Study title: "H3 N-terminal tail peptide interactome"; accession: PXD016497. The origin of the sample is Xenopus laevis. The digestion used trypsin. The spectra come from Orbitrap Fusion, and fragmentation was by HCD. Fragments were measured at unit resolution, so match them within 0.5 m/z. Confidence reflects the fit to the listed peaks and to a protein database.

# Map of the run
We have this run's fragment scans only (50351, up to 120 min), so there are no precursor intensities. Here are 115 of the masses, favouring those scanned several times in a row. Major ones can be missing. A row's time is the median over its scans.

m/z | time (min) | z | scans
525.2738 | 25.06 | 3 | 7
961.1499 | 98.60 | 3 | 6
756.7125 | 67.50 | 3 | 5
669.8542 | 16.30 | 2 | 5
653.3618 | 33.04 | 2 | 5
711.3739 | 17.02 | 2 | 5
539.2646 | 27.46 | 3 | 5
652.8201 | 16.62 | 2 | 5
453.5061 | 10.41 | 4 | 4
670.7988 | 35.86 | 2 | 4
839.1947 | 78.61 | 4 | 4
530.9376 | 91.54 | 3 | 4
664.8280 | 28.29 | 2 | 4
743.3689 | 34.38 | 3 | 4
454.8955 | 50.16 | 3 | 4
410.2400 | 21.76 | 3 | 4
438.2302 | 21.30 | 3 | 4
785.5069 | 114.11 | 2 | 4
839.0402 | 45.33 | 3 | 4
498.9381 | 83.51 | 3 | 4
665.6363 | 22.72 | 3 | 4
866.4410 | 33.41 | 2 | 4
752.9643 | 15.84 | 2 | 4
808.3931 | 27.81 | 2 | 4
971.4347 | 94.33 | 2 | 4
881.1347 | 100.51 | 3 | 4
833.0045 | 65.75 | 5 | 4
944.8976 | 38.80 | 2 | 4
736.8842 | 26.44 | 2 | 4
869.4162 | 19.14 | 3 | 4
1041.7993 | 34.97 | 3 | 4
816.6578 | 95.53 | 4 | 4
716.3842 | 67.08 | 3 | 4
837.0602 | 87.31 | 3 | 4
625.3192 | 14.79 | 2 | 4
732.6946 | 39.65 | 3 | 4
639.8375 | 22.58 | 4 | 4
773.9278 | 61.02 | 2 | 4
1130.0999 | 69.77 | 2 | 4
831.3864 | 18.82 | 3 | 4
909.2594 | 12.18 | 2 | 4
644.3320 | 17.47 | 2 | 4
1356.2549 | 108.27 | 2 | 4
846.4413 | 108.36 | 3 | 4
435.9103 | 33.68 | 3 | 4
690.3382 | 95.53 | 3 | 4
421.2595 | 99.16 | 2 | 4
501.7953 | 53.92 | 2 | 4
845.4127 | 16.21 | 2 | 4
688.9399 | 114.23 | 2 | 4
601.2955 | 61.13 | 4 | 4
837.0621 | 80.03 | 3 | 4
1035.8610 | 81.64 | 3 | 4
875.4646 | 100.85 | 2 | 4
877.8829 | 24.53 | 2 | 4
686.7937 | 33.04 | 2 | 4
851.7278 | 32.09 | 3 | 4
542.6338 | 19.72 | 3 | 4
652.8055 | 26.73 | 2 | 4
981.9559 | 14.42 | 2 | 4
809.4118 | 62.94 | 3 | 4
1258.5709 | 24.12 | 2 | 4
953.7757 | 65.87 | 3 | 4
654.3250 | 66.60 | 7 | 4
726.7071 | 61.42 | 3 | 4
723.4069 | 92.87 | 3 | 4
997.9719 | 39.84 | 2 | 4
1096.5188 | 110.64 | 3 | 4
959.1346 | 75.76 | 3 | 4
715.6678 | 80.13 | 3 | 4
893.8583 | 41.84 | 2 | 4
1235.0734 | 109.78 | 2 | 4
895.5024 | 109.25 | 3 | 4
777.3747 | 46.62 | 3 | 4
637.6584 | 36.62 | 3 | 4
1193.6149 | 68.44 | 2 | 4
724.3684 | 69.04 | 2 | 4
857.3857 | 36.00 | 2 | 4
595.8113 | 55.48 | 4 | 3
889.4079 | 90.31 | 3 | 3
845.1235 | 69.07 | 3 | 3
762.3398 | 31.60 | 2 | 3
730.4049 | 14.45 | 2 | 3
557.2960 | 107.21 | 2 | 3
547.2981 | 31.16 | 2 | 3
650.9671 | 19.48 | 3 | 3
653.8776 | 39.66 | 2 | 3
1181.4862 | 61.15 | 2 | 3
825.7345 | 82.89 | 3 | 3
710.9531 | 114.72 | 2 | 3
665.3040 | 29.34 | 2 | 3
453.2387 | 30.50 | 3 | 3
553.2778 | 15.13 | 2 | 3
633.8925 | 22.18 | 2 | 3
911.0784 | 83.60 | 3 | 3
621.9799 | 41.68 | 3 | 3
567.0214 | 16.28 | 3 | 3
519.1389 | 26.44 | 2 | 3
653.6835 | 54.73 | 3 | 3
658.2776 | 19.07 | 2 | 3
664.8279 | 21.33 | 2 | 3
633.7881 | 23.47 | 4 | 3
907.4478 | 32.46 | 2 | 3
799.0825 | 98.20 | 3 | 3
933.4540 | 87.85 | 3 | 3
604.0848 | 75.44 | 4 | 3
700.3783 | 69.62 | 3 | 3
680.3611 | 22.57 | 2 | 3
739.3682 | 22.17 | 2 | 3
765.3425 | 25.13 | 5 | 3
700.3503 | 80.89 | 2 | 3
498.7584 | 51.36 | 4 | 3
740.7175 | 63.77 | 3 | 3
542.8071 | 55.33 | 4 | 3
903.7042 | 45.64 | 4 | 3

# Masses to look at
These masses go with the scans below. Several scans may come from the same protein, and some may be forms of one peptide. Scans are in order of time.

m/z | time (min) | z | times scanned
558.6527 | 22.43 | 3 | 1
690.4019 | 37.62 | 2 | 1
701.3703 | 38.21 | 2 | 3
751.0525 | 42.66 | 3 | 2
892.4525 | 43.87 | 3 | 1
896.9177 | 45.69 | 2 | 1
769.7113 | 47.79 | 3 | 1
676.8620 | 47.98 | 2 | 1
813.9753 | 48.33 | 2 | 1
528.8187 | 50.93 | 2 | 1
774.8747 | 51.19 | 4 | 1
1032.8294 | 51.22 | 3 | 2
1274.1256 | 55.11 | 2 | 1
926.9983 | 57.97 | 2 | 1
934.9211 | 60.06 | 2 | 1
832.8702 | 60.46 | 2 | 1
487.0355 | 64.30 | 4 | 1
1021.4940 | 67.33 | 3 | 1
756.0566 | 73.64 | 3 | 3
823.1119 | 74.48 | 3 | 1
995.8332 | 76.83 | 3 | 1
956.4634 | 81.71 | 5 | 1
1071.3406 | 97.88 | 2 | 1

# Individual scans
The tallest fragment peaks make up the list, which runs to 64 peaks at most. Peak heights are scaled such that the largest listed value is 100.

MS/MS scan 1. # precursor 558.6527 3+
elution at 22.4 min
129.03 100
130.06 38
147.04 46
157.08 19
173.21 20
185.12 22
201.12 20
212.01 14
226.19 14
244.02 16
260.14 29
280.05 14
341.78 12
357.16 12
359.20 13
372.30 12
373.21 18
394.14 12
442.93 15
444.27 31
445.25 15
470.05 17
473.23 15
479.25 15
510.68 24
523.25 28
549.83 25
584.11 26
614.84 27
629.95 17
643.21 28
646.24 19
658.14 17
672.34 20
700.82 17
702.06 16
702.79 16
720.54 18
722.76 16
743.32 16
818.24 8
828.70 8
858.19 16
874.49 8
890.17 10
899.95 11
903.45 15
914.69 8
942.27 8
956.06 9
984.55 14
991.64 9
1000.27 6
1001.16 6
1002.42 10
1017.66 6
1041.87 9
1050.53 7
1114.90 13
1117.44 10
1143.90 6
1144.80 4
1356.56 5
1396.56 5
Fragment ions: no ion series assigned
Match: no reliable match

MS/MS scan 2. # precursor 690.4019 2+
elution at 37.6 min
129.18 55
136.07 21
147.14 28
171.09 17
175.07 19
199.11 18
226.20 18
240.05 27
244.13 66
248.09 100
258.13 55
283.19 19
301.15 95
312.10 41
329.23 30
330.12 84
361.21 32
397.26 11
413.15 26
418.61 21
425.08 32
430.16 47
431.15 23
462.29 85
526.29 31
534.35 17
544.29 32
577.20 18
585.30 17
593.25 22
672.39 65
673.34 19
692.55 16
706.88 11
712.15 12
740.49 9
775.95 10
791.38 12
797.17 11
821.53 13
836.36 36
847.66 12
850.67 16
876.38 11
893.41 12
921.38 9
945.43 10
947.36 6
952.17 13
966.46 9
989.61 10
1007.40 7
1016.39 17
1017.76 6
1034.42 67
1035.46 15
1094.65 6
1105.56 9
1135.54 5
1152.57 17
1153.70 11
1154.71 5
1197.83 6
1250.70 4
Fragment ions: no ion series assigned
Match: not identified

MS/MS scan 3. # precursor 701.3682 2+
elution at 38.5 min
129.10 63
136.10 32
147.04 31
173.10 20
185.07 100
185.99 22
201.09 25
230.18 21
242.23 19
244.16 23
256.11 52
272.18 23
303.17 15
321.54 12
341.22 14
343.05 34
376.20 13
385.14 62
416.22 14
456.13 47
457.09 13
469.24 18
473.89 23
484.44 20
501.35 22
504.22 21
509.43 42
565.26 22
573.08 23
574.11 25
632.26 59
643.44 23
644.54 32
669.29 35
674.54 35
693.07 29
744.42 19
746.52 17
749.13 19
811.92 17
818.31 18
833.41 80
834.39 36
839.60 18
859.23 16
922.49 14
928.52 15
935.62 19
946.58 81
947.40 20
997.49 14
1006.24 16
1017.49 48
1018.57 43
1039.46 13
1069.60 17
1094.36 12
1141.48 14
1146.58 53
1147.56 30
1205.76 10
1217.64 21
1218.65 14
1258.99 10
Fragment ions:
- 185.07: b2
- 256.11: b3
- 385.14: b4
- 456.13: b5
- 457.09: b5 iso1
- 473.89: y8(2+)
- 504.22: y4
- 509.43: y9(2+)
- 632.26: y5
- 746.52: y6
- 833.41: y7
- 834.39: y7 iso1
- 928.52: y8-18
- 946.58: y8
- 947.40: y8 iso1
- 1017.49: y9
- 1146.58: y10
- 1147.56: y10 iso1
- 1217.64: y11
- 1218.65: y11 iso1
Match: (+42.01)-AAAEALSNKELSR (prob. 99%)

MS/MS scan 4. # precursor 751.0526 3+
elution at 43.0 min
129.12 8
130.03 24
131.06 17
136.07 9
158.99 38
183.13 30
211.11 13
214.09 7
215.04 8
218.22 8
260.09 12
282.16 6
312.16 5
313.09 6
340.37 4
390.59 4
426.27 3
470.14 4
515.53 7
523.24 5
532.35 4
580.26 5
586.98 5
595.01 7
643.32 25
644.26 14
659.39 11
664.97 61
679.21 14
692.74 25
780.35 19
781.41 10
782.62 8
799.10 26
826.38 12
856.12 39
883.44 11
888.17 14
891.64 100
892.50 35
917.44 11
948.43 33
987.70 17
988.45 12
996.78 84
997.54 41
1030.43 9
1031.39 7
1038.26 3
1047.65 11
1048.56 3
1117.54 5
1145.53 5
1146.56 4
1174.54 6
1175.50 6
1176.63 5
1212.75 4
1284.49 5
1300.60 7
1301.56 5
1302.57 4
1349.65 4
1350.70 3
Fragment ions:
- 129.12: y1-18
- 130.03: y1-17 or b2(2+)
- 260.09: y2-18
- 523.24: y5
- 664.97: y20(3+)
- 692.74: b13(2+)
- 780.35: y8
- 856.12: b17-18(2+)
- 987.70: b20(2+)
- 988.45: y20-18(2+) or y20-17(2+)
- 996.78: y20(2+)
- 1030.43: b10
- 1031.39: b10 iso1
- 1349.65: y13
- 1350.70: y13 iso1
Match: EEGSCLALVKRTPSSGIGSTMK (prob. 90%)

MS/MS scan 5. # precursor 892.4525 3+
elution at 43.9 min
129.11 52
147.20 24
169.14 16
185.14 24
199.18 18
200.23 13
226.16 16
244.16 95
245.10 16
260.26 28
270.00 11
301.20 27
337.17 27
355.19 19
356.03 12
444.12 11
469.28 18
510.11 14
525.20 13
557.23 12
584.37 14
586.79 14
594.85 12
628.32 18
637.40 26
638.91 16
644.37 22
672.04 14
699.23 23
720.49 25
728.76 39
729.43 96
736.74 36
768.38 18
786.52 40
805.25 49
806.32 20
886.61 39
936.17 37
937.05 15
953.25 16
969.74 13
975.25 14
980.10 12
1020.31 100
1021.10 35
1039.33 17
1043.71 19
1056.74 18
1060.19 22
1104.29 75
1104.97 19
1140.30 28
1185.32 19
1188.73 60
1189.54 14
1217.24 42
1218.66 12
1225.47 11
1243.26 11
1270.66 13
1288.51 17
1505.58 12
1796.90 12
Fragment ions:
- 129.11: y1-18
- 147.20: y1
- 244.16: y2
- 301.20: b3
- 355.19: y3-18
- 444.12: y4
- 469.28: b5
- 586.79: y11(2+)
- 628.32: y6
- 637.40: b7
- 644.37: y12(2+)
- 699.23: y7
- 736.74: y21(3+)
- 805.25: b9
- 806.32: b9 iso1
- 886.61: precursor-18(3+)
- 936.17: y17(2+)
- 980.10: b19-18(2+)
- 1020.31: y19(2+)
- 1043.71: y10
- 1104.29: y21(2+)
- 1270.66: y12-17
Match: KATPAPAPAPEDELDESEKALAAEPK (prob. 98%)

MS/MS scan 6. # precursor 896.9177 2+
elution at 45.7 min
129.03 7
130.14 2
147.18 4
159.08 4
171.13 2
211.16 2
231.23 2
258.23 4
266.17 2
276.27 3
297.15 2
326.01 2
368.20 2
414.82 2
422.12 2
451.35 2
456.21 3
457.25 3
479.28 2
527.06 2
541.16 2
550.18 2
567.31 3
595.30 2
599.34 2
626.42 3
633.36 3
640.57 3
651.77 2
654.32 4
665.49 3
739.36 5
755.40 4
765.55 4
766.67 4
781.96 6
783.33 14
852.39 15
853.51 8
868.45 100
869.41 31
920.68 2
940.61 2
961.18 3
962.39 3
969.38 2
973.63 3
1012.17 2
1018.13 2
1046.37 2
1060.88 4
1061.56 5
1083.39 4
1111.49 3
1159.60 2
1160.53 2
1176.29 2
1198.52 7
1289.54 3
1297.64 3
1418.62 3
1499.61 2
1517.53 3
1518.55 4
Fragment ions:
- 129.03: y1-18
- 147.18: y1
- 567.31: a5
- 595.30: b5
- 633.36: y5
- 1083.39: y9
- 1160.53: b10
- 1198.52: y10
- 1289.54: b11
- 1297.64: y11
- 1418.62: b12
Match: KFGYVDFSSEEEVEK (prob. 90%)

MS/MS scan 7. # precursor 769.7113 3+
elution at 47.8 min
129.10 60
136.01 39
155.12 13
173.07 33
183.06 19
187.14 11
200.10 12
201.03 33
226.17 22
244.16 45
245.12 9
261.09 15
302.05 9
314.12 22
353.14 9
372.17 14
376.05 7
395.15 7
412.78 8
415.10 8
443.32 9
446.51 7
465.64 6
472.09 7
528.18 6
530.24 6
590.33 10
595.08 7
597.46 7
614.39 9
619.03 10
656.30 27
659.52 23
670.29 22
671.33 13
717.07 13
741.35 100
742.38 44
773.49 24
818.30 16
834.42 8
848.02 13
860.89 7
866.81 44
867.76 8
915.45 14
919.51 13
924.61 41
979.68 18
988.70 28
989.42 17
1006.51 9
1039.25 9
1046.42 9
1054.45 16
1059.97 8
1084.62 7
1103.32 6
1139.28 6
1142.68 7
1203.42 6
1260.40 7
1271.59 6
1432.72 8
Fragment ions:
- 129.10: y1-18
- 173.07: a2
- 183.06: b2-18
- 201.03: b2
- 226.17: y2-18
- 244.16: y2
- 314.12: b3-18
- 353.14: y6(2+)
- 372.17: y3
- 443.32: y4
- 590.33: y5
- 659.52: y12(2+) or y18(3+)
- 717.07: y13(2+)
- 773.49: y14(2+)
- 818.30: y7
- 866.81: y16(2+)
- 915.45: y17-17(2+) or y17-18(2+)
- 919.51: y8
- 979.68: y18-18(2+)
- 988.70: y18(2+)
- 1054.45: y19(2+)
- 1271.59: b12-18
- 1432.72: y13
Match: EAMEDGEIDGNKVTLDFAKPK (prob. 99%)

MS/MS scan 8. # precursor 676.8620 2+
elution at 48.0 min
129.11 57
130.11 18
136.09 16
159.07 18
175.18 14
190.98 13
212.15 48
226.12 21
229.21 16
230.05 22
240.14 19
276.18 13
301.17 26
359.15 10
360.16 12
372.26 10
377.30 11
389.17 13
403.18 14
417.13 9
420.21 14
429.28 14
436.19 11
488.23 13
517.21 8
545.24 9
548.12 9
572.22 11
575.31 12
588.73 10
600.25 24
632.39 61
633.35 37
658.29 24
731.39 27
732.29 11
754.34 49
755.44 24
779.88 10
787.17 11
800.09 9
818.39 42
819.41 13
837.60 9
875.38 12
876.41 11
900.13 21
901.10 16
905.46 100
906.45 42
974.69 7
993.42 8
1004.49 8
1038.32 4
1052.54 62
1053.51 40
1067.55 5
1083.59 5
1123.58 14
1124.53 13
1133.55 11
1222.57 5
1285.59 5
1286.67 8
Fragment ions:
- 159.07: b2
- 175.18: y1
- 212.15: b3-18
- 230.05: b3
- 276.18: y2
- 301.17: b4
- 372.26: y3-17
- 389.17: y3
- 420.21: a5
- 488.23: y4
- 517.21: b6-18
- 575.31: y5
- 632.39: y6
- 731.39: y7
- 732.29: y7 iso1
- 818.39: y8
- 819.41: y8 iso1
- 905.46: y9
- 906.45: y9 iso1
- 1052.54: y10
- 1053.51: y10 iso1
- 1123.58: y11
Match: ASAAFSSVGSVITR (prob. 99%)

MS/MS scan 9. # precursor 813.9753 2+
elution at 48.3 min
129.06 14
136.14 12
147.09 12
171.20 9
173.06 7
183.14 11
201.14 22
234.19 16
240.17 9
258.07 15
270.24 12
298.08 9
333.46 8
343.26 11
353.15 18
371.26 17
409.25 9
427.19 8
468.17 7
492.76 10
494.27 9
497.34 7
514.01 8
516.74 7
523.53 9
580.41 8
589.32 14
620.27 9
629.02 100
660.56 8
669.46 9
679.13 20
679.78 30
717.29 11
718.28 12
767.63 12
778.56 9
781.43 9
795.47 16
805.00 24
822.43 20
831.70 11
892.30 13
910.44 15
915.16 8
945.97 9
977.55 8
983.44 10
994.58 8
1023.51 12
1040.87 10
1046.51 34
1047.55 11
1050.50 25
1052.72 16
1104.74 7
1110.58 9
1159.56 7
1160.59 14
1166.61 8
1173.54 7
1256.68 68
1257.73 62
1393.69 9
Fragment ions:
- 129.06: y1-18
- 147.09: y1
- 171.20: b2
- 234.19: y2
- 270.24: b3
- 343.26: a4
- 353.15: b4-18
- 371.26: b4
- 468.17: b5
- 580.41: y10(2+)
- 589.32: y5
- 629.02: y11(2+)
- 679.78: y12(2+)
- 717.29: y6
- 805.00: precursor-18(2+)
- 910.44: b9
- 1046.51: y9
- 1047.55: y9 iso1
- 1159.56: y10
- 1166.61: b11
- 1256.68: y11
- 1257.73: y11 iso1
- 1393.69: b13
Match: LGVTPLSELKQNISK (prob. 99%)

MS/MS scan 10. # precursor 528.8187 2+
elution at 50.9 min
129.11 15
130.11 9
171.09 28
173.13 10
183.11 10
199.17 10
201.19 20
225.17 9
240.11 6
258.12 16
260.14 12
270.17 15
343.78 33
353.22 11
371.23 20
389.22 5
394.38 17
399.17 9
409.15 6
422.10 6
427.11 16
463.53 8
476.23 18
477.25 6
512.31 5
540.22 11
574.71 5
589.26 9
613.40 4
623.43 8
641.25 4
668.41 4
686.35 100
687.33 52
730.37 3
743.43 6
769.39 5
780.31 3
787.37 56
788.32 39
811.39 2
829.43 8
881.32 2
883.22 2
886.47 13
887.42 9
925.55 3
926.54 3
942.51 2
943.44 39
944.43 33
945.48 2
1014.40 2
Against scan 9, this peptide measures about 570.31 Da lighter. The peaks in common include scan 9's b2, b3 and b4. Moved by the same mass, divided by the ion's charge: scan 9's y9 to 476.23 (y4 here), y10 to 589.26 (y5 here), y11 to 686.35 (y6 here), y11(2+) to 343.78 (y6(2+) here), y12(2+) to 394.38 (y7(2+) here).
Fragment ions:
- 129.11: y1-18
- 171.09: b2
- 260.14: y2
- 270.17: b3
- 343.78: y6(2+)
- 353.22: b4-18
- 371.23: b4
- 389.22: y3
- 394.38: y7(2+)
- 476.23: y4
- 477.25: y4 iso1
- 589.26: y5
- 686.35: y6
- 687.33: y6 iso1
- 787.37: y7
- 886.47: y8
- 887.42: y8 iso1
- 925.55: y9-18
- 943.44: y9
Match: LGVTPLSELK (prob. 99%)

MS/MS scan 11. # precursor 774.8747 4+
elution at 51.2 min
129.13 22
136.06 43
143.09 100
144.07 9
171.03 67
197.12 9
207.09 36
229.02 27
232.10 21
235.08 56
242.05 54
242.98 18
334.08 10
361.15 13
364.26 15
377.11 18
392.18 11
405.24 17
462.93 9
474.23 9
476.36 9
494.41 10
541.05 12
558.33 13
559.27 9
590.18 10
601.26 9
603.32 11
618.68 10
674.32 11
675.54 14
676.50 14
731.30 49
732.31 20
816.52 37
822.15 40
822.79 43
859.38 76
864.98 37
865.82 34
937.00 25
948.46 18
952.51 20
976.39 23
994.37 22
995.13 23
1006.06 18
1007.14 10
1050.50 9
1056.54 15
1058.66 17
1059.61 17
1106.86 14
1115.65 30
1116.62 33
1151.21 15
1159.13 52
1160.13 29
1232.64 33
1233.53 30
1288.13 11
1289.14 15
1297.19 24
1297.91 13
Fragment ions:
- 136.06: Y immonium
- 143.09: a2
- 171.03: b2
- 232.10: y2
- 242.05: b3
- 361.15: y3
- 405.24: b4
- 474.23: y4
- 494.41: y9(2+)
- 603.32: y5
- 674.32: y6
- 731.30: y7
- 732.31: y7 iso1
- 822.15: y22(3+)
- 859.38: y8
- 864.98: y23(3+)
- 952.51: y25(3+)
- 976.39: y26(3+)
- 994.37: y18(2+)
- 1058.66: y19(2+)
- 1115.65: y20(2+)
- 1116.62: y10
- 1159.13: y21(2+)
- 1232.64: y22(2+)
- 1288.13: y23-18(2+)
- 1297.19: y23(2+)
Match: GIAYVEFSNEDEANKALEEKQGAEIEGR (prob. 99%)

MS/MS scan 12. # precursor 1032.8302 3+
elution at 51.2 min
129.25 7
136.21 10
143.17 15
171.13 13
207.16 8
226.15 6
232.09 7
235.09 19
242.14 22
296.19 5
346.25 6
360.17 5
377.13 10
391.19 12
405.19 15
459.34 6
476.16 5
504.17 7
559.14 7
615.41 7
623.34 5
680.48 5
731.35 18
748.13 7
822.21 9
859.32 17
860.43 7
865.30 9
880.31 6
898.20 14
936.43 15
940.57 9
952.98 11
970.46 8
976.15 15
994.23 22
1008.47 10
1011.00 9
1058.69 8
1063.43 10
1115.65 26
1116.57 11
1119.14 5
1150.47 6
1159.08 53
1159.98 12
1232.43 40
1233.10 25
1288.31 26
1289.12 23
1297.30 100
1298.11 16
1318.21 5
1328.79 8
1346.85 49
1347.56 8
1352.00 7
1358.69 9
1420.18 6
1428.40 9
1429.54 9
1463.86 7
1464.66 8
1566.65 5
Same neutral mass as scan 11, at another charge and at about the same time. Recurring here: that scan's y19(2+), y20(2+), y21(2+), y22(2+), y22(3+), y23(2+), y23(3+) and y26(3+).
Fragment ions:
- 136.21: Y immonium
- 143.17: a2
- 171.13: b2
- 232.09: y2
- 242.14: b3
- 377.13: a4
- 405.19: b4
- 504.17: b5
- 615.41: b6-18
- 623.34: y11(2+)
- 731.35: y7
- 822.21: y22(3+)
- 859.32: y8 or y23-18(3+)
- 865.30: y23(3+)
- 898.20: y24(3+)
- 936.43: y17(2+)
- 976.15: y26(3+)
- 994.23: y18(2+)
- 1058.69: y19(2+)
- 1115.65: y20(2+)
- 1116.57: y10
- 1159.08: y21(2+)
- 1232.43: y22(2+)
- 1288.31: y23-18(2+)
- 1297.30: y23(2+)
- 1346.85: y24(2+)
- 1358.69: y12
- 1428.40: y25(2+)
- 1463.86: y26(2+)
Match: GIAYVEFSNEDEANKALEEKQGAEIEGR (prob. 99%)

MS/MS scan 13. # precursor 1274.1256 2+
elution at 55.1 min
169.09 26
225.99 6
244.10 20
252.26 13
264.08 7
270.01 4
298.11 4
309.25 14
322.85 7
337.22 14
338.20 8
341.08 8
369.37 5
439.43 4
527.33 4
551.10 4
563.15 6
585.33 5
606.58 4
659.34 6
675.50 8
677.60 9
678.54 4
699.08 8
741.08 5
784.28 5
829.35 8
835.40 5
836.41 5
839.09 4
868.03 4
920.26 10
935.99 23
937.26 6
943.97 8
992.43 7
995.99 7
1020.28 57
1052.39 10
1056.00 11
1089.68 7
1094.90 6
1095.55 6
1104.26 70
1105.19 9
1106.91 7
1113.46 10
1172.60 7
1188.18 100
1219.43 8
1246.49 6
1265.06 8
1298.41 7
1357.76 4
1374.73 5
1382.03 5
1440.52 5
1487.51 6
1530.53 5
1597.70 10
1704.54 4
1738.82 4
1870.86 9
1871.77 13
Against scan 5, the neutral mass is about 128.10 Da lighter. The peaks in common include that scan's y2, y7, y17(2+), y19(2+) and y21(2+). Shifted by that mass: that scan's b5 to 341.08 (b4 here), b9 to 677.60 (b8 here).
Fragment ions:
- 225.99: y2-18
- 244.10: y2
- 252.26: b3-18
- 270.01: b3
- 341.08: b4
- 659.34: b8-18
- 677.60: b8
- 678.54: b8 iso1
- 699.08: y7
- 935.99: y17(2+)
- 1020.28: y19(2+)
- 1052.39: b21(2+)
- 1056.00: y20(2+)
- 1104.26: y21(2+)
- 1172.60: y11
- 1188.18: y23(2+)
- 1265.06: precursor-18(2+)
- 1357.76: b14-18
- 1870.86: y17
- 1871.77: y17 iso1
Match: ATPAPAPAPEDELDESEKALAAEPK (prob. 90%)

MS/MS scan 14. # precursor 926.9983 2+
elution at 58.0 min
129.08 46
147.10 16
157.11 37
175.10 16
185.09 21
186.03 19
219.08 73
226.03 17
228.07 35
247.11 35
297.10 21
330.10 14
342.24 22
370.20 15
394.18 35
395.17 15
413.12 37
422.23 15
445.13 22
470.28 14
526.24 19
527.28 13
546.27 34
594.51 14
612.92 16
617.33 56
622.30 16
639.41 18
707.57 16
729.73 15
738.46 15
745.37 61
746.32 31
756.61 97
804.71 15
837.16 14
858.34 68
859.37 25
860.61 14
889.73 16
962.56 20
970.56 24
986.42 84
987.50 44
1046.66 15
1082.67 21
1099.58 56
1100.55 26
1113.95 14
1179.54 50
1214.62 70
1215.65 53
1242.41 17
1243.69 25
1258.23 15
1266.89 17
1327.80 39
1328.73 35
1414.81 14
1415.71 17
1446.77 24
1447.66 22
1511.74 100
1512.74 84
Fragment ions:
- 129.08: a2
- 157.11: b2
- 175.10: y1
- 228.07: b3
- 342.24: b4
- 422.23: b5-17
- 445.13: y4
- 526.24: b6
- 546.27: y5
- 617.33: y6
- 622.30: b7-17
- 639.41: b7
- 745.37: y7
- 746.32: y7 iso1
- 756.61: y14(2+)
- 858.34: y8
- 859.37: y8 iso1
- 986.42: y9
- 987.50: y9 iso1
- 1099.58: y10
- 1100.55: y10 iso1
- 1214.62: y11
- 1215.65: y11 iso1
- 1327.80: y12
- 1328.73: y12 iso1
- 1414.81: y13
- 1511.74: y14
- 1512.74: y14 iso1
Match: GVANPSLDIQLQATQAAR (prob. 99%)

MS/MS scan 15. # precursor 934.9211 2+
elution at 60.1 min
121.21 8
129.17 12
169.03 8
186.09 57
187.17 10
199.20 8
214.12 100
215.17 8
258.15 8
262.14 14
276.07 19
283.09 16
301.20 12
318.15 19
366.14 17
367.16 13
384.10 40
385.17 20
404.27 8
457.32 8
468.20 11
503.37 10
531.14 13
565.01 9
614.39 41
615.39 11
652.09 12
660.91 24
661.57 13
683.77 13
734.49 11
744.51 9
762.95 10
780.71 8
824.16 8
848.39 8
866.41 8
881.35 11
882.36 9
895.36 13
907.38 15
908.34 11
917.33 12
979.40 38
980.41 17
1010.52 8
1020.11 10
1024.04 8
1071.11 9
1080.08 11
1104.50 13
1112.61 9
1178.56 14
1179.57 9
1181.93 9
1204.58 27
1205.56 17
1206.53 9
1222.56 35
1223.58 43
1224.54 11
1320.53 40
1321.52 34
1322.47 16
Fragment ions:
- 129.17: y1-18
- 186.09: a2
- 214.12: b2
- 258.15: y2-18
- 276.07: y2
- 283.09: b3-18
- 301.20: b3
- 384.10: b4-18
- 404.27: y3
- 531.14: b5-18
- 614.39: y5
- 615.39: y5 iso1
- 660.91: y11(2+)
- 734.49: y12(2+)
- 882.36: y7
- 979.40: y8
- 980.41: y8 iso1
- 1010.52: y9-98
- 1222.56: y11-98
- 1223.58: y10
- 1224.54: y10 iso1
- 1320.53: y11
- 1321.52: y11 iso1
Match: NVSTFPDEPTS(+79.97)PLQEK (prob. 90%) or NVSTFPDEPT(+79.97)SPLQEK (prob. 5%)
Localization is not certain.

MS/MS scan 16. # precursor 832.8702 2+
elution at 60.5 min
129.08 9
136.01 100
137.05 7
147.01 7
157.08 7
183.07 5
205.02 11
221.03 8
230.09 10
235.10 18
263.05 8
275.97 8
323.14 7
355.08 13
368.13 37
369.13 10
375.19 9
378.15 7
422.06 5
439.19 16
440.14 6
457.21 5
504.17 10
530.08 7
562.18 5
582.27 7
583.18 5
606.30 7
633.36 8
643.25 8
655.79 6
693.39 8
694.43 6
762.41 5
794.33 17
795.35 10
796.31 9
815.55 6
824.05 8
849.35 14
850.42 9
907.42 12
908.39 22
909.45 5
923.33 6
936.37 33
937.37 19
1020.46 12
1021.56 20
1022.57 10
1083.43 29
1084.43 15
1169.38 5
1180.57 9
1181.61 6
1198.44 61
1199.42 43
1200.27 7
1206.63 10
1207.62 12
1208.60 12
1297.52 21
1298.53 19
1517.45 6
Relative to scan 6, this peptide measures about 128.10 Da lighter. The peaks in common include scan 6's y1, y5, y9, y10 and y11.
Fragment ions:
- 129.08: y1-18
- 136.01: Y immonium
- 147.01: y1
- 205.02: b2
- 275.97: y2
- 368.13: b3
- 369.13: b3 iso1
- 375.19: y3
- 439.19: a4
- 504.17: y4
- 582.27: b5
- 633.36: y5
- 762.41: y6
- 824.05: precursor-18(2+)
- 849.35: y7
- 850.42: y7 iso1
- 936.37: y8
- 937.37: y8 iso1
- 1083.43: y9
- 1084.43: y9 iso1
- 1198.44: y10
- 1199.42: y10 iso1
- 1297.52: y11
- 1298.53: y11 iso1
Match: FGYVDFSSEEEVEK (prob. 99%)

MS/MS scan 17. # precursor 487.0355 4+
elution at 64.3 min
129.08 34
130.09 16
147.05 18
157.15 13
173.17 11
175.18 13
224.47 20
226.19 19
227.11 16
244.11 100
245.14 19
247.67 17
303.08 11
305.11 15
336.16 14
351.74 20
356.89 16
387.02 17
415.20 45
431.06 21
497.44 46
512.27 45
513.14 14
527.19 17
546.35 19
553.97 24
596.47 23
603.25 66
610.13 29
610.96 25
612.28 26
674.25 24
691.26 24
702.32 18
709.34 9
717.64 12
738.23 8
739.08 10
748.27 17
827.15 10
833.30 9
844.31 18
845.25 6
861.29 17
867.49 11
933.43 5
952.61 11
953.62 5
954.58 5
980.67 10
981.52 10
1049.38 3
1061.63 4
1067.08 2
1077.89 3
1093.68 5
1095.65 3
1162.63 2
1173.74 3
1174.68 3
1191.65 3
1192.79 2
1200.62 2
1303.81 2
Fragment ions:
- 129.08: y1-18
- 147.05: y1
- 226.19: y2-18
- 244.11: y2
- 305.11: b5(2+)
- 387.02: a3
- 415.20: b3
- 497.44: b8(2+)
- 512.27: b4
- 513.14: b4 iso1
- 527.19: y5
- 553.97: b9(2+)
- 603.25: y11-18(2+)
- 610.13: b10(2+)
- 612.28: y11(2+)
- 674.25: b11(2+)
- 717.64: y13(2+)
- 738.23: b13(2+)
- 952.61: y9
- 953.62: y9 iso1
Match: EREPPIDRIIQAGLIPK (prob. 98%)

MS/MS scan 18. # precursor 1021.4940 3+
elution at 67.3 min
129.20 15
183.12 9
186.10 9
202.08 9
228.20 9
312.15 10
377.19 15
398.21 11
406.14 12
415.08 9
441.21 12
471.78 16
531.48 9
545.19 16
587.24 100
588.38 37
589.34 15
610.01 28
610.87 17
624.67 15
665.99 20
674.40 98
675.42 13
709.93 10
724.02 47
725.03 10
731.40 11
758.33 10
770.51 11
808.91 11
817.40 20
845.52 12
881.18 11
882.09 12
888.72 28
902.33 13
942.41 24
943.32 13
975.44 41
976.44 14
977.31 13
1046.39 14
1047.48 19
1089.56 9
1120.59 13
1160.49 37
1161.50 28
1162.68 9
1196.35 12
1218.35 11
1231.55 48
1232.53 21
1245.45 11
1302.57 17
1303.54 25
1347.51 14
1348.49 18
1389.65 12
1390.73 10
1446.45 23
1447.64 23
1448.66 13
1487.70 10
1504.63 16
Fragment ions:
- 186.10: a3
- 377.19: y3
- 471.78: b10(2+)
- 545.19: b11(2+)
- 587.24: y5
- 588.38: y5 iso1
- 610.01: b12(2+)
- 674.40: b13(2+)
- 724.02: b14(2+)
- 808.91: y16(2+)
- 817.40: y7
- 881.18: b17(2+)
- 942.41: b10
- 943.32: b10 iso1
- 975.44: y9
- 976.44: y9 iso1
- 1046.39: y10
- 1089.56: b11
- 1160.49: y11
- 1161.50: y11 iso1
- 1218.35: b12
- 1231.55: y12
- 1232.53: y12 iso1
- 1302.57: y13
- 1347.51: b13
- 1389.65: y14
- 1390.73: y14 iso1
Match: VGGNRQSAGDFEEVLNSAANASATEPLTEK (prob. 99%)

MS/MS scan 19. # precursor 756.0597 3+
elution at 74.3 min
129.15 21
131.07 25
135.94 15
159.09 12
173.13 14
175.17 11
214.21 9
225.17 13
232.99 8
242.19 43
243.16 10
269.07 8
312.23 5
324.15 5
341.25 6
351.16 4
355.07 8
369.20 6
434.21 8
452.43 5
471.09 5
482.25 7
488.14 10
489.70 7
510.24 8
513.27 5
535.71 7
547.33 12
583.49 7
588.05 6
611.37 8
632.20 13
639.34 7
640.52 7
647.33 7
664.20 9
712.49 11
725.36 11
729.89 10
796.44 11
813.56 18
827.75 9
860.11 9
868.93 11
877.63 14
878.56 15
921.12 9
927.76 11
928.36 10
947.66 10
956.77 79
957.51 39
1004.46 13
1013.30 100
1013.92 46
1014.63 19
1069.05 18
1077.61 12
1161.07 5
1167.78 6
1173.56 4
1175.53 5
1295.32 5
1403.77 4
Fragment ions:
- 135.94: Y immonium
- 175.17: y1
- 214.21: a2 or y2-18
- 225.17: b2-17
- 242.19: b2
- 355.07: b3
- 510.24: y4
- 513.27: b5
- 639.34: y5
- 664.20: y11(2+)
- 712.49: b7
- 813.56: y14(2+)
- 877.63: y15(2+)
- 927.76: y16(2+)
- 947.66: y17-18(2+)
- 956.77: y17(2+)
- 1013.30: y18(2+)
- 1167.78: b11
Match: LQIGTQAVERAPSYIEMFGR (prob. 99%)

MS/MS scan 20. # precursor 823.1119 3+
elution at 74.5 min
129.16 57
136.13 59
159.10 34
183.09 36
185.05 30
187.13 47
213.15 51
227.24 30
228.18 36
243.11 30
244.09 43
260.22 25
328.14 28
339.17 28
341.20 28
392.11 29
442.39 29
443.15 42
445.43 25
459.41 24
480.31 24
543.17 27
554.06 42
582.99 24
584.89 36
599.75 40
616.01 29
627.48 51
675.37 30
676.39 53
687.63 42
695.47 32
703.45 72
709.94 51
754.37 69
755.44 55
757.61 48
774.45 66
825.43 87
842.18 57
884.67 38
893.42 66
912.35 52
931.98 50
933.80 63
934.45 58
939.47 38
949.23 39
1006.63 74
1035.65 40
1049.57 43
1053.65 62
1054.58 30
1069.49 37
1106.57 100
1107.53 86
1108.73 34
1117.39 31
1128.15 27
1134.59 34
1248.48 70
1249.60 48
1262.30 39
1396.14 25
Fragment ions:
- 185.05: a2
- 213.15: b2
- 328.14: b3
- 445.43: y4 or y12(3+)
- 616.01: b11-18(2+)
- 675.37: y6
- 709.94: b13(2+)
- 774.45: y7
- 893.42: b8
- 1049.57: y9
- 1106.57: y10
- 1107.53: y10 iso1
- 1128.15: y20(2+)
- 1134.59: b10
Match: VLDELHGELQNIGFQVETIGKK (prob. 99%)

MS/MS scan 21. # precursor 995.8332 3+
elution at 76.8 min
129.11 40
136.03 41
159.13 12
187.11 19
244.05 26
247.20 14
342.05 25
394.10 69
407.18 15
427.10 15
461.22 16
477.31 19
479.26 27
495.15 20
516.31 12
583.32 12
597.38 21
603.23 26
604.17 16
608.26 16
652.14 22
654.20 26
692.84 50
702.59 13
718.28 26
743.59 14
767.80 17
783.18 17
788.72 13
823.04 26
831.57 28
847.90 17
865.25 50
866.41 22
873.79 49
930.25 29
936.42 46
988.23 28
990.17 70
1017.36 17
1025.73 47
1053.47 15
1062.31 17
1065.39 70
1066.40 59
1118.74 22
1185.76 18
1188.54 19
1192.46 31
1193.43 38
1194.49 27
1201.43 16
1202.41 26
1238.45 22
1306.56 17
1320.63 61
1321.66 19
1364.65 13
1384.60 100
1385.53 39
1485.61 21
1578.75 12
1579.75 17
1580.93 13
Fragment ions:
- 187.11: a2
- 342.05: y3-18
- 394.10: b7(2+)
- 461.22: b4
- 597.38: y11(2+)
- 603.23: y6
- 718.28: y7
- 865.25: y8
- 866.41: y8 iso1
- 936.42: y9
- 1025.73: b18(2+)
- 1065.39: y10
- 1066.40: y10 iso1
- 1192.46: b21(2+)
- 1193.43: y11
- 1194.49: y11 iso1
- 1306.56: y12
- 1320.63: b12
- 1321.66: b12 iso1
- 1578.75: b14
Match: TLFVRGLSEDTTEETLKEAFDGSVNAR (prob. 90%)

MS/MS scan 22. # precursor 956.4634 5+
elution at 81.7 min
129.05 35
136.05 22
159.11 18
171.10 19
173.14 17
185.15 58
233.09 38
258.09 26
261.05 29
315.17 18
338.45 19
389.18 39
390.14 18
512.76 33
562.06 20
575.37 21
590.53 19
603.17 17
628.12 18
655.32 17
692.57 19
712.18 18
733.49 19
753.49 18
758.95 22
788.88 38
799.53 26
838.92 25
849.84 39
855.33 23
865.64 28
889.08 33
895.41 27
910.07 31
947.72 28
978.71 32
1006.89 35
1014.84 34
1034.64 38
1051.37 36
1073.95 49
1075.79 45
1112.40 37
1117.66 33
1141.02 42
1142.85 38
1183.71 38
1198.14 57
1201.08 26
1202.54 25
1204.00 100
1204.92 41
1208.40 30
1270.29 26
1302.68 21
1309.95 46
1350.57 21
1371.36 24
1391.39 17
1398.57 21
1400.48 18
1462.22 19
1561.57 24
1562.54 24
Fragment ions: no ion series assigned
Match: not identified

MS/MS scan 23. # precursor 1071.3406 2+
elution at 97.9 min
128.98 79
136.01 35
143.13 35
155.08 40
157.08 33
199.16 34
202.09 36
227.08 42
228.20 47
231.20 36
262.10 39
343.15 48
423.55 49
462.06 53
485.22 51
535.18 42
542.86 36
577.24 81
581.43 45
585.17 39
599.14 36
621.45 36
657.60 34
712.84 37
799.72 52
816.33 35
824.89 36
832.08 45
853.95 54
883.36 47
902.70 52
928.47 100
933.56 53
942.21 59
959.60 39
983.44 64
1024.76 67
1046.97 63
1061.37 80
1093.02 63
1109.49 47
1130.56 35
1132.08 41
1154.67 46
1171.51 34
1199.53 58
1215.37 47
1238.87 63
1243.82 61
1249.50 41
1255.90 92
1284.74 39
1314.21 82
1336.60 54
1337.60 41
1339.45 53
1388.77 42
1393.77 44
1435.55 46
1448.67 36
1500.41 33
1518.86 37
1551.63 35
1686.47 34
Fragment ions: no ion series assigned
Match: unassigned

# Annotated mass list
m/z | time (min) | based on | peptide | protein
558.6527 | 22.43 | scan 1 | unlabelled | -
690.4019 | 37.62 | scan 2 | unlabelled | -
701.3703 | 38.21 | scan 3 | (+42.01)-AAAEALSNKELSR | Eukaryotic translation initiation factor 4E type 1B (A0A974HRS2)
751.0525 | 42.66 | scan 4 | EEGSCLALVKRTPSSGIGSTMK | UBR-type domain-containing protein (A0A974HB40)
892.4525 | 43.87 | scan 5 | KATPAPAPAPEDELDESEKALAAEPK | p47 (Q5XH49)
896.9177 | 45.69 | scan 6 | KFGYVDFSSEEEVEK | ncl
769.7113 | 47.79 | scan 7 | EAMEDGEIDGNKVTLDFAKPK | ncl
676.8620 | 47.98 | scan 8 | ASAAFSSVGSVITR | Tumor protein D52 (A0A974HER5)
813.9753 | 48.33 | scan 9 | LGVTPLSELKQNISK | Tumor protein D52 (A0A974HER5)
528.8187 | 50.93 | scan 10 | LGVTPLSELK | Tumor protein D52 (A0A974HER5)
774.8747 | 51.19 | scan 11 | GIAYVEFSNEDEANKALEEKQGAEIEGR | ncl
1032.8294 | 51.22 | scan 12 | GIAYVEFSNEDEANKALEEKQGAEIEGR | ncl
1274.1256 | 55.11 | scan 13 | ATPAPAPAPEDELDESEKALAAEPK | p47 (Q5XH49)
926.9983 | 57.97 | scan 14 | GVANPSLDIQLQATQAAR | a variant or close relative of kpna2.L
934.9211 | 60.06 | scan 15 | NVSTFPDEPTS(+79.97)PLQEK (site uncertain) | kpna2.L
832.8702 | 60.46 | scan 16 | FGYVDFSSEEEVEK | ncl
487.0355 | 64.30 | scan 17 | EREPPIDRIIQAGLIPK | kpna2.L
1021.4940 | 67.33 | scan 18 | VGGNRQSAGDFEEVLNSAANASATEPLTEK | Tumor protein D52 (A0A974HER5)
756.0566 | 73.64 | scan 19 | LQIGTQAVERAPSYIEMFGR | UBR-type domain-containing protein (A0A974HB40)
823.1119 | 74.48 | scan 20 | VLDELHGELQNIGFQVETIGKK | UDP-glucose 6-dehydrogenase (A0A974I2P2)
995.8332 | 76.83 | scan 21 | TLFVRGLSEDTTEETLKEAFDGSVNAR | ncl
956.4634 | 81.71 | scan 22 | unlabelled | -
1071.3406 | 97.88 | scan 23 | unlabelled | -

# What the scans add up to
- Scans 4 and 19: 2 peptides of UBR-type domain-containing protein (XELAEV_18037980mg, A0A974HB40). These scans cover residues 1774-1795 and 2406-2425 of its 5225 residues.
- Scans 5 and 13: 2 peptides of p47 (Q5XH49). These scans cover residues 260-285 of its 447 residues.
- Scans 6, 7, 11, 12, 16 and 21: 5 peptides of Nucleolin (ncl, P20397). These scans cover residues 274-288, 363-390, 504-530 and 559-579 of its 651 residues.
- Scans 8, 9, 10 and 18: 4 peptides of Tumor protein D52 (XELAEV_18033823mg, A0A974HER5). These scans cover residues 108-122, 147-160 and 185-214 of its 219 residues.
- Scans 14, 15 and 17: 3 peptides of Importin subunit alpha (kpna2.L, Q7ZYI0) or of its close relatives.